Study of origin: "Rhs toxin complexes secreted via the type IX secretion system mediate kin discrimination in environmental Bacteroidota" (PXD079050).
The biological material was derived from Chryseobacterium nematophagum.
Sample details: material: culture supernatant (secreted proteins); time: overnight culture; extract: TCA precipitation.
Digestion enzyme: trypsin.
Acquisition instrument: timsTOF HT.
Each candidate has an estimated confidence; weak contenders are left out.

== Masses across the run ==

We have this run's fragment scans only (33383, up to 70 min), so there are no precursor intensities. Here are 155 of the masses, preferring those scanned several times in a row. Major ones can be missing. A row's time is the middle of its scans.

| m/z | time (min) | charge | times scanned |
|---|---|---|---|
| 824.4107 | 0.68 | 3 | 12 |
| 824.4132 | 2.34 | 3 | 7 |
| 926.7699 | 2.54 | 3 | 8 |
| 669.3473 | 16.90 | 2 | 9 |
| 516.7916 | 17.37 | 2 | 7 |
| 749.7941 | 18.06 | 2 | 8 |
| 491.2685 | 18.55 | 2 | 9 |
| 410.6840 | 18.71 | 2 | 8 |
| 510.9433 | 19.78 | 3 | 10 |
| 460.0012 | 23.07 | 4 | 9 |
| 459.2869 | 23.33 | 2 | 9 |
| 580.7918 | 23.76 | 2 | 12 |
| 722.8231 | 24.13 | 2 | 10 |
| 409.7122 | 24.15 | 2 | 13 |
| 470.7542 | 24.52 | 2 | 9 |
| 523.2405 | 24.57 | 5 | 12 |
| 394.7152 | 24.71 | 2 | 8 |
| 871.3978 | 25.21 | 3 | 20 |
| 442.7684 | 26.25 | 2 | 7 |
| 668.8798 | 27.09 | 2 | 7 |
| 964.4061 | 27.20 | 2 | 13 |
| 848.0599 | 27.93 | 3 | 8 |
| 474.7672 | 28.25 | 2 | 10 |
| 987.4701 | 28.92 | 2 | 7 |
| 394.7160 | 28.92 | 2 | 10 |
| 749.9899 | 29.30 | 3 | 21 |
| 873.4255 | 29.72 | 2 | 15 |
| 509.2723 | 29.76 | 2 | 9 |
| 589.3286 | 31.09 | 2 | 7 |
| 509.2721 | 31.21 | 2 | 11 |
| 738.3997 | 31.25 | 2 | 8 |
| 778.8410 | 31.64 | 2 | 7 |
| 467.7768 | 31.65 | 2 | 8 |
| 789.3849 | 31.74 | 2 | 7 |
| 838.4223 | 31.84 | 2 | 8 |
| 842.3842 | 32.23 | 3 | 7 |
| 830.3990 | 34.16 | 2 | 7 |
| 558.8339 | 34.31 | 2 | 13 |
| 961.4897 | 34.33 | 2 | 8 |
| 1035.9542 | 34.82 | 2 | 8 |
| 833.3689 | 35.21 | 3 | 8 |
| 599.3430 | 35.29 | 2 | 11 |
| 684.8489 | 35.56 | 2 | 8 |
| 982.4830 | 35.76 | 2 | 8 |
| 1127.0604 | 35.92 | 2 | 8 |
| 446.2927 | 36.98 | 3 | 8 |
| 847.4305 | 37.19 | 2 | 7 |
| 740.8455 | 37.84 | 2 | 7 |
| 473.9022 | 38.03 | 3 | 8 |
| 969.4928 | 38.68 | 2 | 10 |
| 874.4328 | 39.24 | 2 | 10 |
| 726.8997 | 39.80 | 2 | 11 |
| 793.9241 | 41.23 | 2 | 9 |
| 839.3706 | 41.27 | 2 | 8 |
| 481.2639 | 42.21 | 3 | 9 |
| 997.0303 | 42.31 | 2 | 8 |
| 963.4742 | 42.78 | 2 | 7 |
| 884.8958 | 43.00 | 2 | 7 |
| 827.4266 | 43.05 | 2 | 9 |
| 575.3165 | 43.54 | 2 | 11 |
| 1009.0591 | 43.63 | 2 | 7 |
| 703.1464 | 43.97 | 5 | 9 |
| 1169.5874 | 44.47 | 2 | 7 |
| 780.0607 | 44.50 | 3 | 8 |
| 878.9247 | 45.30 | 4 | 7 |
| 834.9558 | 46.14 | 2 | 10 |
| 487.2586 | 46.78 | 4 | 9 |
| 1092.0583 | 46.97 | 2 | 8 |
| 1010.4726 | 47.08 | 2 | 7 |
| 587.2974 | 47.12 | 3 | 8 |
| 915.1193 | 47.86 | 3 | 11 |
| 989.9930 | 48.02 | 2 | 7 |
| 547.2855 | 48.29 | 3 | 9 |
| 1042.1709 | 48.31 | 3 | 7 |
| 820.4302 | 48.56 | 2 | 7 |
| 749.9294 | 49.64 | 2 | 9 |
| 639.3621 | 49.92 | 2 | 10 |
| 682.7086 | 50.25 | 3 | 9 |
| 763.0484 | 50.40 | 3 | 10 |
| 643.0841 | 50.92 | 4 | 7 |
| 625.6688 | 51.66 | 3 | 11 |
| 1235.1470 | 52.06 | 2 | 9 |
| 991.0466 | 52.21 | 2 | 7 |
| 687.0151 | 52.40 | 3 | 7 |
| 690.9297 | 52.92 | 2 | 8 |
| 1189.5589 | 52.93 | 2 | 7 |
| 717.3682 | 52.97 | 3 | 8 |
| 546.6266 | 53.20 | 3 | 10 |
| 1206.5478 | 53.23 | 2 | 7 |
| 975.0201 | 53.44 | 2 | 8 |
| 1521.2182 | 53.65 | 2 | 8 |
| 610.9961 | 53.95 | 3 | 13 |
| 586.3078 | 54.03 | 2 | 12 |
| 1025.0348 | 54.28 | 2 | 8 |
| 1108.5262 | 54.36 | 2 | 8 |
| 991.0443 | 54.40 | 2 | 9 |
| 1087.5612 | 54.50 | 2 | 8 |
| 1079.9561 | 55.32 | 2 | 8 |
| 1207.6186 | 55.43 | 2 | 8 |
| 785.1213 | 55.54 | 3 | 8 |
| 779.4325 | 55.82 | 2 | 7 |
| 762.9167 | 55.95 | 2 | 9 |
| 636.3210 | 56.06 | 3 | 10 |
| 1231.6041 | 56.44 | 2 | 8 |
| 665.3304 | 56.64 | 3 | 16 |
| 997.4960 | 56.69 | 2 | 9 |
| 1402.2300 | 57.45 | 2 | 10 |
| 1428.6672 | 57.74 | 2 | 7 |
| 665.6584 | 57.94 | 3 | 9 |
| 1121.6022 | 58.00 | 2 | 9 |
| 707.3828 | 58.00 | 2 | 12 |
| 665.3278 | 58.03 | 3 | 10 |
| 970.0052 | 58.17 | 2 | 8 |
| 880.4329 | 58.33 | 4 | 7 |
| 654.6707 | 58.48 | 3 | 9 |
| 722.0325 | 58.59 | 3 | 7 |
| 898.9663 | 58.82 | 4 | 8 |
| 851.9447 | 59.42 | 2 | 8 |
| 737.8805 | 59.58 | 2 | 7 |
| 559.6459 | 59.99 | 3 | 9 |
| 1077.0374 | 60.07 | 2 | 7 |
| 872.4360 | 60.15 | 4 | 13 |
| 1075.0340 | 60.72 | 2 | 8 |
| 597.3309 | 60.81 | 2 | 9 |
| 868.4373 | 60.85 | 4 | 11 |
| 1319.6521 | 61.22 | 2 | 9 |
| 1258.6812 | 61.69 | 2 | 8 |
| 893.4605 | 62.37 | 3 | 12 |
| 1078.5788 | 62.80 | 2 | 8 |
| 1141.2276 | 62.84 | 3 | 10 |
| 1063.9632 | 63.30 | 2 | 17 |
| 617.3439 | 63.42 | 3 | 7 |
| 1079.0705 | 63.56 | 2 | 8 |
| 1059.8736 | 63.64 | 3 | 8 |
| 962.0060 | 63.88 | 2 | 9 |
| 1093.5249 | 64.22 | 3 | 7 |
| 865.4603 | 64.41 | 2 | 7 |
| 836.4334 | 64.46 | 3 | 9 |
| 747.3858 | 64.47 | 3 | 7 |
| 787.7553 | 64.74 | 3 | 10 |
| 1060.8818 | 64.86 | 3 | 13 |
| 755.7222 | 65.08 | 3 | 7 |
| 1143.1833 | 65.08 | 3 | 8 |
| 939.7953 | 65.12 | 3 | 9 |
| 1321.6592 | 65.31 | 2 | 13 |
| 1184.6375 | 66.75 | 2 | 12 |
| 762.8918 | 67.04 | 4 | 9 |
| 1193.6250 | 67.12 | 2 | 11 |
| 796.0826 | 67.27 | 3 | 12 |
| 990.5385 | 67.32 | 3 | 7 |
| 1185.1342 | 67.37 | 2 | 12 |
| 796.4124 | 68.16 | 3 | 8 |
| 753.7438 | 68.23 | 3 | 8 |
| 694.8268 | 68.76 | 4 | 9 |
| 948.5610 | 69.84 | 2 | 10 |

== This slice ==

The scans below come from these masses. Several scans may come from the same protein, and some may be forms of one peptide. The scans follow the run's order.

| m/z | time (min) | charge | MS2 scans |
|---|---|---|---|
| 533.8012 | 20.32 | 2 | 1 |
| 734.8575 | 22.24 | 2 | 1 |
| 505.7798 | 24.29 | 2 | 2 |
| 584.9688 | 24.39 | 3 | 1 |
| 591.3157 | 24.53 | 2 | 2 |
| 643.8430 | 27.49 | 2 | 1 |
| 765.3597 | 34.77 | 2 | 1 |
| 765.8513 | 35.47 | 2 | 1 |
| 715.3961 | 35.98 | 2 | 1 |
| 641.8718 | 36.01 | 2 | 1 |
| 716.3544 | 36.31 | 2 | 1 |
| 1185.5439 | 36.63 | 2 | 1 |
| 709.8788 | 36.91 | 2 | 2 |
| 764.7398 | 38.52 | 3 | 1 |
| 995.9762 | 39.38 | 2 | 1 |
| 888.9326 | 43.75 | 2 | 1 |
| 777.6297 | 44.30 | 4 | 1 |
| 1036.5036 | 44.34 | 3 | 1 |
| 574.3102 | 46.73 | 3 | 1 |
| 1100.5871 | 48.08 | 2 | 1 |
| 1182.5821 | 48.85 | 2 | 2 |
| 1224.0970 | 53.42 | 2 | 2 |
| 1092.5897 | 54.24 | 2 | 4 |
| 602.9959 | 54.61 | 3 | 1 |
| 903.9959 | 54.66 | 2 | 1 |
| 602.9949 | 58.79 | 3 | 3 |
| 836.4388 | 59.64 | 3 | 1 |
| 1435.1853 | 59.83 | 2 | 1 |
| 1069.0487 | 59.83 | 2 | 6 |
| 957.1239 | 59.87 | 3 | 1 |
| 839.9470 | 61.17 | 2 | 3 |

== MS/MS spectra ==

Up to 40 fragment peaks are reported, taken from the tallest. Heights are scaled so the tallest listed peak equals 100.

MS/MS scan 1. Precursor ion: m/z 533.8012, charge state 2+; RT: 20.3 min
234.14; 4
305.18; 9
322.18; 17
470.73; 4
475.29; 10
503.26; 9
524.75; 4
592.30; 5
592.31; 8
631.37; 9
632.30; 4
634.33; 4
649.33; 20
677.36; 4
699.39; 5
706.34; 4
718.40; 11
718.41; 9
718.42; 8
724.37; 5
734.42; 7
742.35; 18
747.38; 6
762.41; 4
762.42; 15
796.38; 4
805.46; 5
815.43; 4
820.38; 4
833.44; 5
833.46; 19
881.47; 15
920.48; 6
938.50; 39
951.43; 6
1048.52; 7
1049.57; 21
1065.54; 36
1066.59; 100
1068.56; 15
What each peak is:
234.14  y2
305.18  y3
475.29  y5
592.31  b6
631.37  y7
632.30  b7-NH3
649.33  b7
718.41  y8
734.42  a8
762.42  b8
805.46  a9
815.43  b9-H2O
833.46  b9
881.47  y9
920.48  b10
938.50  y10
1066.59  parent
Hits:
1. KGYSGVGIASK: 0.99
Source protein: Exodeoxyribonuclease III (xth, A0A3M7L967)

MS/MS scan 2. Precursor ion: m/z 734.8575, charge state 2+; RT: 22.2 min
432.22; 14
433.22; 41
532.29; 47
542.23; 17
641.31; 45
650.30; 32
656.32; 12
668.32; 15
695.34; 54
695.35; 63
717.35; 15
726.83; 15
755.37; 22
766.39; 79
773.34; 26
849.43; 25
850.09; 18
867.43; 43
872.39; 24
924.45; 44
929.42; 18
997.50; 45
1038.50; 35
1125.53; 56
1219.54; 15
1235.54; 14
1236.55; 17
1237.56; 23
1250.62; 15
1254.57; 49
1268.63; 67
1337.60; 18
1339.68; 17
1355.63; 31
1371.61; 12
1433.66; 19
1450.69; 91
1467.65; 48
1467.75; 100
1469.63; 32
What each peak is:
433.22  y4
532.29  y5
695.35  y6
766.39  y7
849.43  y8-H2O
867.43  y8
924.45  y9
1038.50  y10
1125.53  y11
1236.55  y12-H2O
1237.56  b12
1254.57  y12
1337.60  y13-H2O
1355.63  y13
Hits:
1. ITESNGTAYVNSGR: 0.99
Source protein: MarR family transcriptional regulator (D1631_10855, A0A3M7THM9)

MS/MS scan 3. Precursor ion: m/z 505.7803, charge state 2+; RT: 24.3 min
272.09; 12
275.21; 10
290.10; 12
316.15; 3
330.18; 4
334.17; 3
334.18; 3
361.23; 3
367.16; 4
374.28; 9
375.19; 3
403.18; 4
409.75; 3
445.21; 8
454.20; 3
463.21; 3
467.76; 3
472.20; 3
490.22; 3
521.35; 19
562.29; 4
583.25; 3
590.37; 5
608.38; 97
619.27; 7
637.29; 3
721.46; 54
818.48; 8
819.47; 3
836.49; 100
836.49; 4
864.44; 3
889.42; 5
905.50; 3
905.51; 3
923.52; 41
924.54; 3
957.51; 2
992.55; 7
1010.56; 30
What each peak is:
272.09  b3-H2O
275.21  y2
290.10  b3
334.17  internal-SFV
361.23  y6^2+
374.28  y3
375.19  a4
403.18  b4
472.20  b5-H2O
490.22  b5
521.35  y4
590.37  y5-H2O
608.38  y5
619.27  b6-H2O
637.29  b6
721.46  y6
818.48  y7-H2O
819.47  y7-NH3
836.49  y7
864.44  b8
905.51  y8-H2O
923.52  y8
1010.56  parent
Hits:
1. SSDLSFVKK: 0.99
Source protein: YncE family protein (D1632_07235, A0A3M7LA37)

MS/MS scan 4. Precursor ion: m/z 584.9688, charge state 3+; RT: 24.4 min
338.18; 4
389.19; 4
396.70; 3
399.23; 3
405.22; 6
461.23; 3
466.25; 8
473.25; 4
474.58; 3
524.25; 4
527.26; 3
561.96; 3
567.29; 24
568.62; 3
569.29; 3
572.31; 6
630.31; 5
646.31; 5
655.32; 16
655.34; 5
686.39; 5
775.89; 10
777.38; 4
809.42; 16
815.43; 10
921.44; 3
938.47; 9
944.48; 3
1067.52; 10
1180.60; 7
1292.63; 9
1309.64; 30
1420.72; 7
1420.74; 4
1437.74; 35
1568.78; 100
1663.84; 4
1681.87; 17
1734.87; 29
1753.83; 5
What each peak is:
338.18  y2
389.19  internal-MKE
396.70  y6-NH3^2+
405.22  y6^2+
461.23  y7-NH3^2+
466.25  y3
567.29  y4
646.31  y10-H2O^2+
655.32  y10^2+
686.39  b6
775.89  y12-H2O^2+
809.42  y6
815.43  b7
921.44  y7-NH3
938.47  y7
944.48  b8
1067.52  y8
1180.60  y9
1292.63  y10-NH3
1309.64  y10
1420.72  y11-NH3
1437.74  y11
1568.78  y12
1663.84  y13-H2O
1681.87  y13
Hits:
1. AIMKEIEENKTQYR: 0.99
Source protein: Ribosome-binding factor A (rbfA, A0A3M7TGP9)

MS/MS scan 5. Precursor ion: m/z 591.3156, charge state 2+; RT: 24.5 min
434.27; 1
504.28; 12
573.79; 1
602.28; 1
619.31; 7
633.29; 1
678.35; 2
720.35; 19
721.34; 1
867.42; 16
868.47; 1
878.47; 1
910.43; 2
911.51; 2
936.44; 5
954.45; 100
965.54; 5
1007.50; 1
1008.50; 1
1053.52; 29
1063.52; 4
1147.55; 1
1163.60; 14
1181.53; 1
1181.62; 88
What each peak is:
504.28  y4
602.28  y5-NH3
619.31  y5
678.35  b6
720.35  y6
867.42  y7
878.47  b8
936.44  y8-H2O
954.45  y8
1007.50  b9
1008.50  b9 isotope
1053.52  y9
1181.62  parent
Hits:
1. KVSFTDTVER: 0.99
Source protein: YncE family protein (D1632_07235, A0A3M7LA37)

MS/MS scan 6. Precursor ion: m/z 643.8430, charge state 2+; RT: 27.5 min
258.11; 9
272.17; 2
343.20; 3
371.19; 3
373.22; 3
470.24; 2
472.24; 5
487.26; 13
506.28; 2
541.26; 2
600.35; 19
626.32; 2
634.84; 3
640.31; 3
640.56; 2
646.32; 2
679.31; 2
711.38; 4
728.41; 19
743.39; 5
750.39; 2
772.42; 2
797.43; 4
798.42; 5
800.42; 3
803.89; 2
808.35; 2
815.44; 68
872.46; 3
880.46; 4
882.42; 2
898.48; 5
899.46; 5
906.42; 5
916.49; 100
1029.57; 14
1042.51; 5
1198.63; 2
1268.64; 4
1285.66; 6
What each peak is:
258.11  b3
272.17  y2
343.20  a4
371.19  b4
373.22  y3
470.24  y4-NH3
472.24  b5
487.26  y4
506.28  y9-H2O^2+
541.26  b6-H2O
600.35  y5
634.84  parent-H2O^2+
711.38  y6-NH3
728.41  y6
772.42  a8
797.43  y7-H2O
798.42  y7-NH3
800.42  b8
815.44  y7
898.48  y8-H2O
899.46  y8-NH3
916.49  y8
1029.57  y9
Hits:
1. AGEITSQINTPR: 0.50
2. AGEITSQLNTPR: 0.50
Leucine and isoleucine cannot be told apart here.
Source protein: YncE family protein (D1632_07235, A0A3M7LA37)

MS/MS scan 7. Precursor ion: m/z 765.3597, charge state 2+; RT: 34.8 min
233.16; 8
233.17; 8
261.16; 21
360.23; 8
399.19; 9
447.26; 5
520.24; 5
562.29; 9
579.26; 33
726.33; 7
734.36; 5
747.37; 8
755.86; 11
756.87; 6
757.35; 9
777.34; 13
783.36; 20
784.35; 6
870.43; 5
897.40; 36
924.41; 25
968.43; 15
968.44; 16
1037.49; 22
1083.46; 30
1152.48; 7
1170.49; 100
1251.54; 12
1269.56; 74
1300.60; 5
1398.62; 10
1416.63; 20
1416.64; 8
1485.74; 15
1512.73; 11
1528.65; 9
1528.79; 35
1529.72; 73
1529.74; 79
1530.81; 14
What each peak is:
233.16  a2
261.16  b2
360.23  b3
447.26  b4
562.29  b5
579.26  y5
726.33  y6
747.37  b7
783.36  y7
897.40  y8
968.43  y9
1083.46  y10
1152.48  y11-H2O
1170.49  y11
1251.54  y12-H2O
1269.56  y12
1398.62  y13-H2O
1416.63  y13
1529.72  parent
Hits:
1. IFVSDANGFTEDSK: 0.99
Source protein: YncE family protein (D1632_07235, A0A3M7LA37)

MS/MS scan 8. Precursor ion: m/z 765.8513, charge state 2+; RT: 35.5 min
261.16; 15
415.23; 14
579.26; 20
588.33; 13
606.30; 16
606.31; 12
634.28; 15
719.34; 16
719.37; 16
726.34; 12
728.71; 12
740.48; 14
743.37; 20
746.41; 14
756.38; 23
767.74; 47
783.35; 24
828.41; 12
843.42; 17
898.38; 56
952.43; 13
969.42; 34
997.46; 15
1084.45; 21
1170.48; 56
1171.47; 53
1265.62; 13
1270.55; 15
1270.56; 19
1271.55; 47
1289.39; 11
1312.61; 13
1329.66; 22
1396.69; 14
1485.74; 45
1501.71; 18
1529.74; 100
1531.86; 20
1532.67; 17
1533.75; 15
Against scan 7, this peptide measures about 0.98 Da heavier. The peaks in common include that scan's b2, y5, y6 and y7. Moved by the same mass: scan 7's y8 to 898.38, y9 to 969.42, y10 to 1084.45, y11 to 1171.47, y12 to 1270.55.
What each peak is:
261.16  b2
579.26  y5
726.34  y6
783.35  y7
898.38  y8
969.42  y9
1084.45  y10
1171.47  y11
1270.55  y12
Hits:
1. IFVSDAN[+0.9840]GFTEDSK: 0.99
Source protein: YncE family protein (D1632_07235, A0A3M7LA37)

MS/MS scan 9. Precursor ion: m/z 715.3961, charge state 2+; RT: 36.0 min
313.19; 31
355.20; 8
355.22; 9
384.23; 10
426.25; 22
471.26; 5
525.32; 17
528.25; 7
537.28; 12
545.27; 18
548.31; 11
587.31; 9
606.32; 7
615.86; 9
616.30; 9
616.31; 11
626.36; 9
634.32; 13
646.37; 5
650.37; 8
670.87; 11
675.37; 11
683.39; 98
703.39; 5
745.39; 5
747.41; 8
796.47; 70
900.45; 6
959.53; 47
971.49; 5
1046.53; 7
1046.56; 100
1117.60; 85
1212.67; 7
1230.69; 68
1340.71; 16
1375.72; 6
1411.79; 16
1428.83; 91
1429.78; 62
What each peak is:
313.19  b3
355.20  y3
384.23  b4
426.25  y4
471.26  b5
525.32  y5
616.31  b6-H2O
626.36  y6
634.32  b6
670.87  y13-H2O^2+
683.39  y7
747.41  b7
796.47  y8
959.53  y9
1046.56  y10
1117.60  y11
1212.67  y12-H2O
1230.69  y12
1340.71  y13-H2O
1429.78  parent
Hits:
1. AQLASYLGTVAAHK: 0.99
Source protein: TolC family protein (D1631_10660, A0A3M7TI92)

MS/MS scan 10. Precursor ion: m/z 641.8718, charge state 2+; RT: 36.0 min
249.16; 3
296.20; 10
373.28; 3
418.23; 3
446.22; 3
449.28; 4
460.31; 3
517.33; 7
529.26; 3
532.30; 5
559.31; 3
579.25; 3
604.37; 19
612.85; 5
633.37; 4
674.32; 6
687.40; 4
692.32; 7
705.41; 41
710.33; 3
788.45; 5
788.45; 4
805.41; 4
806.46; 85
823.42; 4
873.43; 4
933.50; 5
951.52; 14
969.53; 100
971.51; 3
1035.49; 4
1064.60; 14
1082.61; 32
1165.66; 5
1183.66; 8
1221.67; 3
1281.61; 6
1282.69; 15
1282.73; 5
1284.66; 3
What each peak is:
296.20  b3-H2O
373.28  y3
460.31  y4
517.33  y5
604.37  y6
687.40  y7-H2O
705.41  y7
788.45  y8-H2O
805.41  b8-H2O
806.46  y8
823.42  b8
951.52  y9-H2O
969.53  y9
1064.60  y10-H2O
1082.61  y10
1165.66  y11-H2O
1183.66  y11
1282.73  parent
Hits:
1. VTIYTTSGSIIK: 0.99
Source protein: YncE family protein (D1632_07235, A0A3M7LA37)

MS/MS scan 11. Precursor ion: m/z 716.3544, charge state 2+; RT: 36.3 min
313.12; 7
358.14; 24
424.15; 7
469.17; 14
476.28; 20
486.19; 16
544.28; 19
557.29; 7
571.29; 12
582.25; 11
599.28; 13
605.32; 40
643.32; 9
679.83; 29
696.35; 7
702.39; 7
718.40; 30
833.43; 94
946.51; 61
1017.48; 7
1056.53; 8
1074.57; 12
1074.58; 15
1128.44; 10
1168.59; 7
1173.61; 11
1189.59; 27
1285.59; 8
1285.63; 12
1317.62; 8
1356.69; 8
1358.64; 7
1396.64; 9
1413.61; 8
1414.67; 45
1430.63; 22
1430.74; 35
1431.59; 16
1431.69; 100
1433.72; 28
What each peak is:
358.14  b4
469.17  b5-NH3
476.28  y4
486.19  b5
582.25  b6-NH3
599.28  b6
605.32  y5
643.32  y11-H2O^2+
718.40  y6
833.43  y7
946.51  y8
1074.57  y9
1189.59  y10
1285.59  b12
1285.63  y11-H2O
1431.69  parent
Hits:
1. AGNDQIDIESLEK: 0.99
Source protein: Exodeoxyribonuclease III (xth, A0A3M7L967)

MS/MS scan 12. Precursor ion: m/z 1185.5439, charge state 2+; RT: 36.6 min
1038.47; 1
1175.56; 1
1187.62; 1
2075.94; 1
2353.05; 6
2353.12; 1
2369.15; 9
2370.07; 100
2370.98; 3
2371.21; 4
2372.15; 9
What each peak is:
2075.94  y18
2370.07  parent
Hits:
1. YMAFANNNIYVTNDKYDGEK: 0.60
Source protein: YncE family protein (D1632_07235, A0A3M7LA37), if the peptide is right

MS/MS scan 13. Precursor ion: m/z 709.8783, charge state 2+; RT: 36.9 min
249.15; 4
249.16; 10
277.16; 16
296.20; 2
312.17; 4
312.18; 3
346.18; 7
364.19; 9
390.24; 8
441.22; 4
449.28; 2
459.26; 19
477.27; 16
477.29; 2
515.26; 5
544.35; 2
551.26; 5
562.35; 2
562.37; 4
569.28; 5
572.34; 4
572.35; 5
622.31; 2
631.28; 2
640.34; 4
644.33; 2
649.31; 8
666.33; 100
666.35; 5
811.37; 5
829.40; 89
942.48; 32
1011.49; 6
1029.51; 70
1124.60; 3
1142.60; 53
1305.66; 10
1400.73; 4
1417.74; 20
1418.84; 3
What each peak is:
249.16  a2
277.16  b2
312.18  y2
346.18  internal-YLS-H2O
364.19  internal-YLS
390.24  b3
441.22  y3
449.28  a4
459.26  b4-H2O
477.27  b4
515.26  y8^2+
569.28  y4
572.35  b5-H2O
644.33  y10-H2O^2+
649.31  y5-NH3
666.33  y5
829.40  y6
942.48  y7
1029.51  y8
1124.60  y9-H2O
1142.60  y9
1305.66  y10
Hits:
1. IYLSIYPQEHR: 0.99
Source protein: Ribosome-binding factor A (rbfA, A0A3M7TGP9)

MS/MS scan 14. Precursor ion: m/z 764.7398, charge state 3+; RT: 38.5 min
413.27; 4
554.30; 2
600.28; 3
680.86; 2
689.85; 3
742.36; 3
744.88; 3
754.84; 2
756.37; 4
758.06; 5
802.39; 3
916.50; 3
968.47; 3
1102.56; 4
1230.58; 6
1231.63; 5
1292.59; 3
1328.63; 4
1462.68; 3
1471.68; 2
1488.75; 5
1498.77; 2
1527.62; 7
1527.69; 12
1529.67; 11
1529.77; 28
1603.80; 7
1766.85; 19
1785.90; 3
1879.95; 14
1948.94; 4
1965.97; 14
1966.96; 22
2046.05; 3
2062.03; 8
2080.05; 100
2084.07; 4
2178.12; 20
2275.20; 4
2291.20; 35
What each peak is: none
Hits: no confident match

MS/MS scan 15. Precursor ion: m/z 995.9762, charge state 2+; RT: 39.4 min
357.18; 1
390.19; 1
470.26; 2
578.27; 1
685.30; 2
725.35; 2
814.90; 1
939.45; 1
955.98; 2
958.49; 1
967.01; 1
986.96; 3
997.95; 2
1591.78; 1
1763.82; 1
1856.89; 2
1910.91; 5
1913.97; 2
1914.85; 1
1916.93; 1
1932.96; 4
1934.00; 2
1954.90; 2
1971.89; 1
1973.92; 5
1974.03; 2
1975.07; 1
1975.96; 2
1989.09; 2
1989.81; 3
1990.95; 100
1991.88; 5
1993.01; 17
What each peak is:
357.18  b3
470.26  b4
578.27  y5
725.35  y6
939.45  b8-NH3
986.96  parent-H2O^2+
1763.82  y14
1990.95  parent
Hits:
1. NLEIEN[+0.9840]NKFYFTSENK: 0.50
2. NLEIENN[+0.9840]KFYFTSENK: 0.30
The site of the modification is ambiguous.
Source protein: YncE family protein (D1632_07235, A0A3M7LA37), if the peptide is right

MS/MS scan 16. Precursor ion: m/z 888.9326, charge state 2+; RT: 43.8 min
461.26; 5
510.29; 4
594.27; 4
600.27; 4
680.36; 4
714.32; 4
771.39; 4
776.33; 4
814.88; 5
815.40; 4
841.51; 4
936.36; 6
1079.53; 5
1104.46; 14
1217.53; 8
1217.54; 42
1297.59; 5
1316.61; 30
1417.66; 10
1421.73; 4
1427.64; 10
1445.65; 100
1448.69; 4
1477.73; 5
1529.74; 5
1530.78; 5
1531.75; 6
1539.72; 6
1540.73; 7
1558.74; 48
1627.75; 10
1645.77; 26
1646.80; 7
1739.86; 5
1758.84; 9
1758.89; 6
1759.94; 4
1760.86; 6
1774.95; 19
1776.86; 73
What each peak is:
461.26  y4
510.29  internal-PALVE
600.27  b11-H2O^2+
714.32  b13-H2O^2+
776.33  b7
841.51  y8
936.36  b8
1104.46  b10
1217.54  b11
1316.61  b12
1417.66  a13
1427.64  b13-H2O
1445.65  b13
1477.73  y13
1540.73  b14-H2O
1558.74  b14
1627.75  b15-H2O
1645.77  b15
1776.86  parent
Hits:
1. EAVHSDHC[+57.0215]PALVELSL: 0.50
2. EAVHSDHC[+57.0215]PALVELSI: 0.50
Leucine and isoleucine cannot be told apart here.
Source protein: Exodeoxyribonuclease III (xth, A0A3M7L967)

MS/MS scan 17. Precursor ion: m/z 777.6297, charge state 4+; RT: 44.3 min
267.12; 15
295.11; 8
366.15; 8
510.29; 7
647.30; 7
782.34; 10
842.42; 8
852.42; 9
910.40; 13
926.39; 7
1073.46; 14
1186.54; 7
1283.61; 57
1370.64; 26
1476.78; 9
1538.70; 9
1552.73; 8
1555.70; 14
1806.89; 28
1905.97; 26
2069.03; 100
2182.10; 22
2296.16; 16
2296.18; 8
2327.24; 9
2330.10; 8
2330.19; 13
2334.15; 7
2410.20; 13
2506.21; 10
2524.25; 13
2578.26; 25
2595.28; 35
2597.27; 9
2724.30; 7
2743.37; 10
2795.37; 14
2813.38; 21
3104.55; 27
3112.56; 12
What each peak is:
267.12  a2
295.11  b2
366.15  b3
510.29  y4
926.39  b8
1476.78  y12
1806.89  y15
1905.97  y16
2069.03  y17
2182.10  y18
2296.16  y19
2410.20  y20
2524.25  y21
2578.26  y22-NH3
2595.28  y22
2795.37  y24-H2O
2813.38  y24
Hits:
1. YMAFANNNIYVTNDKYDGEKFVSIYK: 0.90
Source protein: YncE family protein (D1632_07235, A0A3M7LA37)

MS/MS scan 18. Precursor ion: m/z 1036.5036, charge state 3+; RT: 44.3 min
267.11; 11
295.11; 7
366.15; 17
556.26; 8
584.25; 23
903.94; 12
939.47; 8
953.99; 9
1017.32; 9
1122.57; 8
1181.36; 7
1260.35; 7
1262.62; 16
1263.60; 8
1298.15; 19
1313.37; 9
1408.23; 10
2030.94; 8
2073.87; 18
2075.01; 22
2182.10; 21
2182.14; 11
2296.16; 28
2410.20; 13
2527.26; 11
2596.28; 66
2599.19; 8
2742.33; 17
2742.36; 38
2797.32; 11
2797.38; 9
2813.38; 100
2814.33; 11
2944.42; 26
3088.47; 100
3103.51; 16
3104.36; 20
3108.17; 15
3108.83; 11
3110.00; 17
The same neutral mass as scan 17, in a different charge state and at about the same time. Recurring here: that scan's b2, b3, y18, y19, y20 and y24.
What each peak is:
267.11  a2
295.11  b2
366.15  b3
556.26  a5
584.25  b5
903.94  y15^2+
1262.62  y21^2+
1298.15  y22^2+
2182.10  y18
2296.16  y19
2410.20  y20
2742.33  y23
2813.38  y24
2944.42  y25
Hits:
1. YMAFANNNIYVTNDKYDGEKFVSIYK: 0.90
Source protein: YncE family protein (D1632_07235, A0A3M7LA37)

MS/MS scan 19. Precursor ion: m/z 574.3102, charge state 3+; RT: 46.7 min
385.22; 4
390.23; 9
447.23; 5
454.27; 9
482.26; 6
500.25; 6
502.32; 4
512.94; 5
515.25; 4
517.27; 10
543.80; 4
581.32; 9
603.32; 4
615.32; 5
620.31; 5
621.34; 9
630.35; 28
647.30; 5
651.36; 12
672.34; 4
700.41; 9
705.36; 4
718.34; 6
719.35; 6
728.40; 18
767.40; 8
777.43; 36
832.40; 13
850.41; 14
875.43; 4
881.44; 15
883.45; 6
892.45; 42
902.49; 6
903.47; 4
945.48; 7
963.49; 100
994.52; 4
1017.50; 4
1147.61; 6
What each peak is: none
Hits: none found

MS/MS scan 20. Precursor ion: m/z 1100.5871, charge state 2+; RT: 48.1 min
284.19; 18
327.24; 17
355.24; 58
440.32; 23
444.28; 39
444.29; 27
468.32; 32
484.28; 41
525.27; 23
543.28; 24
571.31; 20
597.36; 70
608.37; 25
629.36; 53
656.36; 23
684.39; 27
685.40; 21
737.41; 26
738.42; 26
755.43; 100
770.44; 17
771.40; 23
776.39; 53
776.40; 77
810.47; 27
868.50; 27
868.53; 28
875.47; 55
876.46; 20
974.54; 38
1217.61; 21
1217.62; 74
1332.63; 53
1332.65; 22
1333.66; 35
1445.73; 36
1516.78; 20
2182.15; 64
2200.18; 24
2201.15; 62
What each peak is:
284.19  b3
327.24  a4
355.24  b4
440.32  a5
444.28  y4
468.32  b5
597.36  b6
629.36  y6
684.39  b7
737.41  b8-H2O
755.43  b8
776.40  y7
868.50  b9
875.47  y8
974.54  y9
1217.62  y12
1332.65  y13
1333.66  y13 isotope
1445.73  y14
1516.78  y15
Hits:
1. LVAAIESALDGGEVVM[+15.9949]GQTPVK: 0.99
Source protein: Uncharacterized protein (D1632_15580, A0A3M7LAC8)

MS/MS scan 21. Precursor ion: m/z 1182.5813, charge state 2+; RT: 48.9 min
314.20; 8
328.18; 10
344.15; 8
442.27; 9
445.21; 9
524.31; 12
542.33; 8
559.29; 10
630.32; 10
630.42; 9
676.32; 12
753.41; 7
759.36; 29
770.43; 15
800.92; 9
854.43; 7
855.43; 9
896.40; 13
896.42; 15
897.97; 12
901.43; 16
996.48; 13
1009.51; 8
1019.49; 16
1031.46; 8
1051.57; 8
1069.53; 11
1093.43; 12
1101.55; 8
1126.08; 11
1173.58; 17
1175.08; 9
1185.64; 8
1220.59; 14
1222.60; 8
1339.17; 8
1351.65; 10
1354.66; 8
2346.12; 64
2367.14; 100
What each peak is:
328.18  b3
524.31  b5-H2O
542.33  b5
559.29  y5
630.32  y6
676.32  y12^2+
759.36  y7
770.43  b7
854.43  y15^2+
896.42  y8
996.48  b9-NH3
1009.51  y9
1173.58  parent-H2O^2+
1220.59  y11
1351.65  y12
Hits:
1. DLVLTDLNEMPNLHEAAESPR: 0.99
Source protein: Uncharacterized protein (D1632_15580, A0A3M7LAC8)

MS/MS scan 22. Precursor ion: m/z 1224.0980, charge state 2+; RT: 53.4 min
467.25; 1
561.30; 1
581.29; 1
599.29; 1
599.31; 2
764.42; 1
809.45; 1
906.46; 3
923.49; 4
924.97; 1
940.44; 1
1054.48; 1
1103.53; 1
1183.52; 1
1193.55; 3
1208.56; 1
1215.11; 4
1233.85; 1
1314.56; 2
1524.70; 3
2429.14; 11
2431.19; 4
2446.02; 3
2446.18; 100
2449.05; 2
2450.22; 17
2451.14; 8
What each peak is:
467.25  b4-NH3
561.30  y5
581.29  b5-H2O
599.31  b5
809.45  b7
906.46  b8-NH3
923.49  b8
940.44  y8
1054.48  y9
1103.53  y19^2+
1183.52  y10
1215.11  parent-H2O^2+
1314.56  y11
1524.70  y13
Hits:
1. QILEDPLNPIMENYSEEGISR: 0.90
Source protein: Uncharacterized protein (D1632_17985, A0A3M7L9Q6)

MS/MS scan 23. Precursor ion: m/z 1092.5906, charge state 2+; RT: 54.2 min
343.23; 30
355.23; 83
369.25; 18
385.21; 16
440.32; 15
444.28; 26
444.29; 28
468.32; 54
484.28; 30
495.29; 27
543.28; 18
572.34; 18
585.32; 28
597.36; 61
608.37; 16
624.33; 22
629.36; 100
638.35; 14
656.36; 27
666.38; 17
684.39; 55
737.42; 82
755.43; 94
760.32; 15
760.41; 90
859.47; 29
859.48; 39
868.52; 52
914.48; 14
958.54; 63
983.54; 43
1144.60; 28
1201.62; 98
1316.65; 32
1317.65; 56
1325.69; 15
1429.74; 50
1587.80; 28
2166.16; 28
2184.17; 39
Against scan 20, this peptide measures about 15.99 Da lighter. Recurring here: that scan's b4, b5, b6, b7, b8, b9, y4 and y6. Shifted by that mass: scan 20's y7 to 760.41, y8 to 859.47, y9 to 958.54, y12 to 1201.62, y13 to 1316.65.
What each peak is:
343.23  y3
355.23  b4
385.21  internal-AAIE
440.32  a5
444.28  y4
468.32  b5
572.34  y5
597.36  b6
629.36  y6
666.38  b7-H2O
684.39  b7
737.42  b8-H2O
755.43  b8
760.41  y7
859.47  y8
868.52  b9
958.54  y9
983.54  b10
1144.60  y11
1201.62  y12
1316.65  y13
1325.69  b14
1429.74  y14
1587.80  y16
2184.17  parent
Hits:
1. LVAAIESALDGGEVVMGQTPVK: 0.99
Source protein: Uncharacterized protein (D1632_15580, A0A3M7LAC8)

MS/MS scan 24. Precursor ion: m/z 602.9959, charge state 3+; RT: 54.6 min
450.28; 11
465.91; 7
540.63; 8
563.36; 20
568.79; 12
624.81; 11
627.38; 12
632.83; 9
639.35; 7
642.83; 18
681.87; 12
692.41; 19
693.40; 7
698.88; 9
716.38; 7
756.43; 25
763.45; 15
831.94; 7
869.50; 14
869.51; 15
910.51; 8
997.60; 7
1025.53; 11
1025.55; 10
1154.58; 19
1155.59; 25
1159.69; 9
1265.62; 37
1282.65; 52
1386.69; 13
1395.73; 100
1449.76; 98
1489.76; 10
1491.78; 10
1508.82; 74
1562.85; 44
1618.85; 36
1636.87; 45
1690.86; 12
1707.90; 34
What each peak is:
450.28  y3
563.36  y4
568.79  y9-H2O^2+
632.83  y10-H2O^2+
692.41  y5
763.45  y6
910.51  y7
1025.55  y8
1154.58  y9
1155.59  y9 isotope
1265.62  y10-NH3
1282.65  y10
1395.73  y11
1491.78  y12-NH3
1508.82  y12
1618.85  y13-H2O
1636.87  y13
1690.86  y14-NH3
1707.90  y14
Hits:
1. VAQIIQEDFAELFRK: 0.99
Source protein: Ribosome-binding factor A (rbfA, A0A3M7TGP9)

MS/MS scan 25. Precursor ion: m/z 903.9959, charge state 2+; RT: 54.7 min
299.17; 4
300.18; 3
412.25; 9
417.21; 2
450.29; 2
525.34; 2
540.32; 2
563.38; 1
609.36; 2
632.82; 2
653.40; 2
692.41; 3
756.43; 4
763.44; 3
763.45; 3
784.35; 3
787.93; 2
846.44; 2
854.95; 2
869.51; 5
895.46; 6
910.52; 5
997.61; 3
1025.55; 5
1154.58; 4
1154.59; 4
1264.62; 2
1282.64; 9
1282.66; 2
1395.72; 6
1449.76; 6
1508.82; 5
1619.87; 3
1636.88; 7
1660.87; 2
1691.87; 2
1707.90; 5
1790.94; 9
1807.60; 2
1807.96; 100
The same neutral mass as scan 24, in a different charge state and at about the same time. The peaks in common include that scan's y7, y8, y9, y10, y11, y12, y13 and y14.
What each peak is:
299.17  b3
412.25  b4
450.29  y3
525.34  b5
563.38  y4
632.82  y10-H2O^2+
653.40  b6
692.41  y5
763.45  y6
910.52  y7
1025.55  y8
1154.58  y9
1264.62  y10-H2O
1282.64  y10
1395.72  y11
1508.82  y12
1619.87  y13-NH3
1636.88  y13
1660.87  b14
1707.90  y14
Hits:
1. VAQIIQEDFAELFRK: 0.99
Source protein: Ribosome-binding factor A (rbfA, A0A3M7TGP9)

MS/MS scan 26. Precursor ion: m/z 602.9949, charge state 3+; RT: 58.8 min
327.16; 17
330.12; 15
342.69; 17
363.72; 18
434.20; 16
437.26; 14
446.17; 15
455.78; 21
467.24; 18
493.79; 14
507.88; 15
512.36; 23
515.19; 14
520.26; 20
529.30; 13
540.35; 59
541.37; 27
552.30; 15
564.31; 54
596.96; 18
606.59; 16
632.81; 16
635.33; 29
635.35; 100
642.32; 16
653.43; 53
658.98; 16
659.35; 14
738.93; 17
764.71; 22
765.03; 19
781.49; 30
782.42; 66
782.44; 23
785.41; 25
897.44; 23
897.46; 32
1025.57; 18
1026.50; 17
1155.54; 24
What each peak is:
455.78  b8^2+
512.36  a5
540.35  b5
564.31  y4
635.35  y5
653.43  b6
781.49  b7
782.42  y6
897.44  y7
1025.57  b9
1026.50  y8
Hits:
1. KVAQIIQEDFAELFR: 0.99
Source protein: Ribosome-binding factor A (rbfA, A0A3M7TGP9)

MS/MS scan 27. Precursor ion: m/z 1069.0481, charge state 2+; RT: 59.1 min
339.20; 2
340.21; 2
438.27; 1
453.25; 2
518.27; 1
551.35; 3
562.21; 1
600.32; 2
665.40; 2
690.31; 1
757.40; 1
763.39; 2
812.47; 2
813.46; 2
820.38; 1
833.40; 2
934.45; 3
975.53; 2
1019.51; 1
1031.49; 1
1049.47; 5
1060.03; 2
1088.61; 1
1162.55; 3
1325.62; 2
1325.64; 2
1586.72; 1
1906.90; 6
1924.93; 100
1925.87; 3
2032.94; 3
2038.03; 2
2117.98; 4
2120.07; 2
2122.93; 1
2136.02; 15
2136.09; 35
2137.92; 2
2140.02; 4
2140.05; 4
What each peak is:
339.20  internal-IPQ
438.27  b4
453.25  internal-PQLN
551.35  b5
665.40  b6
812.47  b7
833.40  y7
934.45  y8
975.53  b8
1019.51  y17^2+
1049.47  y9
1060.03  parent-H2O^2+
1088.61  b9
1162.55  y10
1325.62  y11
1586.72  y13
1906.90  y16-H2O
1924.93  y16
2038.03  y17
Hits:
1. VIPQLNFYLDTSLDDVER: 0.99
Source protein: Ribosome-binding factor A (rbfA, A0A3M7TGP9)

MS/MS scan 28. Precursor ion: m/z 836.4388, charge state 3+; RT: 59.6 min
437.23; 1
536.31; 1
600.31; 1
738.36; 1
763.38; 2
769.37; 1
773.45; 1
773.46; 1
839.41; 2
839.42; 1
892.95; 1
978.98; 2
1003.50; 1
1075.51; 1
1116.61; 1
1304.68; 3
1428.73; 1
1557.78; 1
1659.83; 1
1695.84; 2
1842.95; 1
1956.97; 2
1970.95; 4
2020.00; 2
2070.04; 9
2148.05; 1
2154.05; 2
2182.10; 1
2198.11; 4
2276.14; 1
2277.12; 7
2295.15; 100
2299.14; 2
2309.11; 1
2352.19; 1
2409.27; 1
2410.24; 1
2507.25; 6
Compared with scan 27, the neutral mass is about 370.21 Da heavier. Moved by the same mass: scan 27's y11 to 1695.84 (y14 here), y13 to 1956.97 (y16 here), y16 to 2295.15 (y19 here).
What each peak is:
763.38  internal-PQLNFY
773.45  y6
839.42  y14-H2O^2+
978.98  y16^2+
1003.50  y8
1116.61  y9
1304.68  b11
1695.84  y14
1956.97  y16
2070.04  y17
2198.11  y18
2277.12  y19-H2O
2295.15  y19
Hits:
1. VIPQLNFYLDTSLDDVERIEK: 0.90
Source protein: Ribosome-binding factor A (rbfA, A0A3M7TGP9)

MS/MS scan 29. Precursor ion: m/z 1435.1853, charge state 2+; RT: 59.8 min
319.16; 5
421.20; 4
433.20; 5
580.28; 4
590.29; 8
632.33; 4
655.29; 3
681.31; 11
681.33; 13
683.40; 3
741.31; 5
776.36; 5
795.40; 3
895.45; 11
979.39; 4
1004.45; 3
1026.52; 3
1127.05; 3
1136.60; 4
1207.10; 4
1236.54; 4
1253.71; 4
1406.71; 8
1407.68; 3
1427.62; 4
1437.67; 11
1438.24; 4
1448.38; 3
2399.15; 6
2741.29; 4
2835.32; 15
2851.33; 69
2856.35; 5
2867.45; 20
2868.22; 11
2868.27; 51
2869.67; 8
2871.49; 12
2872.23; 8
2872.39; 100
What each peak is:
319.16  y3
433.20  y4
580.28  y5
681.31  y6
776.36  b7
895.45  y8
1004.45  b9
1136.60  y10
2399.15  y23
2741.29  y26
Hits:
1. QDNIFSANNSGSNLGDVLQTITFNGDK: 0.90
Source protein: YncE family protein (D1632_07235, A0A3M7LA37)

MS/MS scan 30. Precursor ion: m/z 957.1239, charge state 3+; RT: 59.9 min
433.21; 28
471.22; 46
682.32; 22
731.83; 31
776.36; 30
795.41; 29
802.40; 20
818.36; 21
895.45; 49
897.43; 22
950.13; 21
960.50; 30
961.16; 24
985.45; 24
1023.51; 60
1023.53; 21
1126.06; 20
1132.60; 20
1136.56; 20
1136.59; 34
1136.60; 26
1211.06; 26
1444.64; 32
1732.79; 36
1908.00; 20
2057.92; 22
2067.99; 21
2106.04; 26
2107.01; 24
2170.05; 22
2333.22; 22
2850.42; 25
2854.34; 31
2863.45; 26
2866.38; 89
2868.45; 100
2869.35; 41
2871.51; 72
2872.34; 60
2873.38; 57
The same neutral mass as scan 29, at another charge and at about the same time. Recurring here: scan 29's b7, y4, y8 and y10.
What each peak is:
433.21  y4
471.22  b4
776.36  b7
895.45  y8
1023.51  y9
1136.60  y10
1444.64  b14-H2O
2869.35  parent
Hits:
1. QDNIFSANNSGSNLGDVLQTITFNGDK: 0.60
Source protein: YncE family protein (D1632_07235, A0A3M7LA37), if the peptide is right

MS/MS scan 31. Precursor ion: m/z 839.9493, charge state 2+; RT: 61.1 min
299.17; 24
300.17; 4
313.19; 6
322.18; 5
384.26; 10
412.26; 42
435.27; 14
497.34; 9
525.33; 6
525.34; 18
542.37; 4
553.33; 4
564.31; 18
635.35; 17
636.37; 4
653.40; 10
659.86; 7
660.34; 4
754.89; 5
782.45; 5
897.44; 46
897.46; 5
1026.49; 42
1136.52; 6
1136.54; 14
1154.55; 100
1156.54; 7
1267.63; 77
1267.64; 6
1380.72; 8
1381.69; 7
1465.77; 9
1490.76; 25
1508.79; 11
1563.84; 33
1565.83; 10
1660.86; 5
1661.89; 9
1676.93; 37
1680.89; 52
Relative to scan 26, this peptide measures about 128.08 Da lighter. Recurring here: that scan's y4, y5, y7 and y8. Moved by the same mass: scan 26's b6 to 525.34 (b5 here), b7 to 653.40 (b6 here).
What each peak is:
299.17  b3
313.19  internal-AQI
322.18  y2
384.26  a4
412.26  b4
435.27  y3
497.34  a5
525.34  b5
564.31  y4
635.35  y5
636.37  b6-NH3
653.40  b6
754.89  y12^2+
782.45  b7
897.44  y7
897.46  b8
1026.49  y8
1136.54  y9-H2O
1154.55  y9
1267.63  y10
1380.72  y11
1490.76  y12-H2O
1508.79  y12
Hits:
1. VAQIIQEDFAELFR: 0.99
Source protein: Ribosome-binding factor A (rbfA, A0A3M7TGP9)

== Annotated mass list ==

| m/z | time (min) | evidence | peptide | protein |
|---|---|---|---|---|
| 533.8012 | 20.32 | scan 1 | KGYSGVGIASK | xth |
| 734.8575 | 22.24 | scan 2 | ITESNGTAYVNSGR | MarR family transcriptional regulator (A0A3M7THM9) |
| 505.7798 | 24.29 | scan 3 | SSDLSFVKK | YncE family protein (A0A3M7LA37) |
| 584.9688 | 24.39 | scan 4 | AIMKEIEENKTQYR | rbfA |
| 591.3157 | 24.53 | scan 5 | KVSFTDTVER | YncE family protein (A0A3M7LA37) |
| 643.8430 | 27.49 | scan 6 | AGEITSQINTPR (I or L uncertain) | YncE family protein (A0A3M7LA37) |
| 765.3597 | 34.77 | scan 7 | IFVSDANGFTEDSK | YncE family protein (A0A3M7LA37) |
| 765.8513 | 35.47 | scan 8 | IFVSDAN[+0.9840]GFTEDSK | YncE family protein (A0A3M7LA37) |
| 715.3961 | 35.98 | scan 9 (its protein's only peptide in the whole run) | AQLASYLGTVAAHK | TolC family protein (A0A3M7TI92) (rests on one peptide) |
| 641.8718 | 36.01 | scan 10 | VTIYTTSGSIIK | YncE family protein (A0A3M7LA37) |
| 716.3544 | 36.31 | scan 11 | AGNDQIDIESLEK | xth |
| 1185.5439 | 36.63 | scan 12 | YMAFANNNIYVTNDKYDGEK (uncertain) | YncE family protein (A0A3M7LA37), if the peptide is right |
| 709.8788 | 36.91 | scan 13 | IYLSIYPQEHR | rbfA |
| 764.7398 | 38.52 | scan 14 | unlabelled | - |
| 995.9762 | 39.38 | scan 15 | NLEIEN[+0.9840]NKFYFTSENK (only a guess) | YncE family protein (A0A3M7LA37), if the peptide is right |
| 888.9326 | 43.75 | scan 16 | EAVHSDHC[+57.0215]PALVELSL (I or L uncertain) | xth |
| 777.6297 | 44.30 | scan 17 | YMAFANNNIYVTNDKYDGEKFVSIYK | YncE family protein (A0A3M7LA37) |
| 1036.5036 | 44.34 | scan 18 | YMAFANNNIYVTNDKYDGEKFVSIYK | YncE family protein (A0A3M7LA37) |
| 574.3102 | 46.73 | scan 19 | unlabelled | - |
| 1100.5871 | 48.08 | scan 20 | LVAAIESALDGGEVVM[+15.9949]GQTPVK | Uncharacterized protein (A0A3M7LAC8) |
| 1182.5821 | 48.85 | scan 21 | DLVLTDLNEMPNLHEAAESPR | Uncharacterized protein (A0A3M7LAC8) |
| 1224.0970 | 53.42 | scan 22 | QILEDPLNPIMENYSEEGISR | Uncharacterized protein (A0A3M7L9Q6) |
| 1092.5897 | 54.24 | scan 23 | LVAAIESALDGGEVVMGQTPVK | Uncharacterized protein (A0A3M7LAC8) |
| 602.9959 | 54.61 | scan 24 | VAQIIQEDFAELFRK | rbfA |
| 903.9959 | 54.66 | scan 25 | VAQIIQEDFAELFRK | rbfA |
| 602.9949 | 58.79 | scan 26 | KVAQIIQEDFAELFR | rbfA |
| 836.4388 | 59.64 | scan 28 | VIPQLNFYLDTSLDDVERIEK | rbfA |
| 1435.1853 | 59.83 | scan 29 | QDNIFSANNSGSNLGDVLQTITFNGDK | YncE family protein (A0A3M7LA37) |
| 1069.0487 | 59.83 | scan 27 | VIPQLNFYLDTSLDDVER | rbfA |
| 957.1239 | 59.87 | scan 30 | QDNIFSANNSGSNLGDVLQTITFNGDK (uncertain) | YncE family protein (A0A3M7LA37), if the peptide is right |
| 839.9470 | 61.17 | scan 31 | VAQIIQEDFAELFR | rbfA |

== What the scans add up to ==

- Scans 1, 11 and 16: 3 peptides of Exodeoxyribonuclease III (xth, A0A3M7L967). These scans cover residues 38-50, 63-73 and 239-254 of its 254 residues.
- Scans 3, 5, 6, 7, 8, 10, 17, 18 and 29: 7 peptides of YncE family protein (D1632_07235, A0A3M7LA37). These scans cover residues 63-89, 111-166 and 307-332 of its 346 residues. Scans 12, 15 and 30 may belong here too.
- Scans 4, 13, 24, 25, 26, 27, 28 and 31: 7 peptides of Ribosome-binding factor A (rbfA, A0A3M7TGP9). These scans cover residues 8-23, 50-60, 62-75 and 88-108 of its 119 residues.
- Scans 20, 21 and 23: 2 peptides of Uncharacterized protein (D1632_15580, A0A3M7LAC8). These scans cover residues 7-27 and 89-110 of its 136 residues.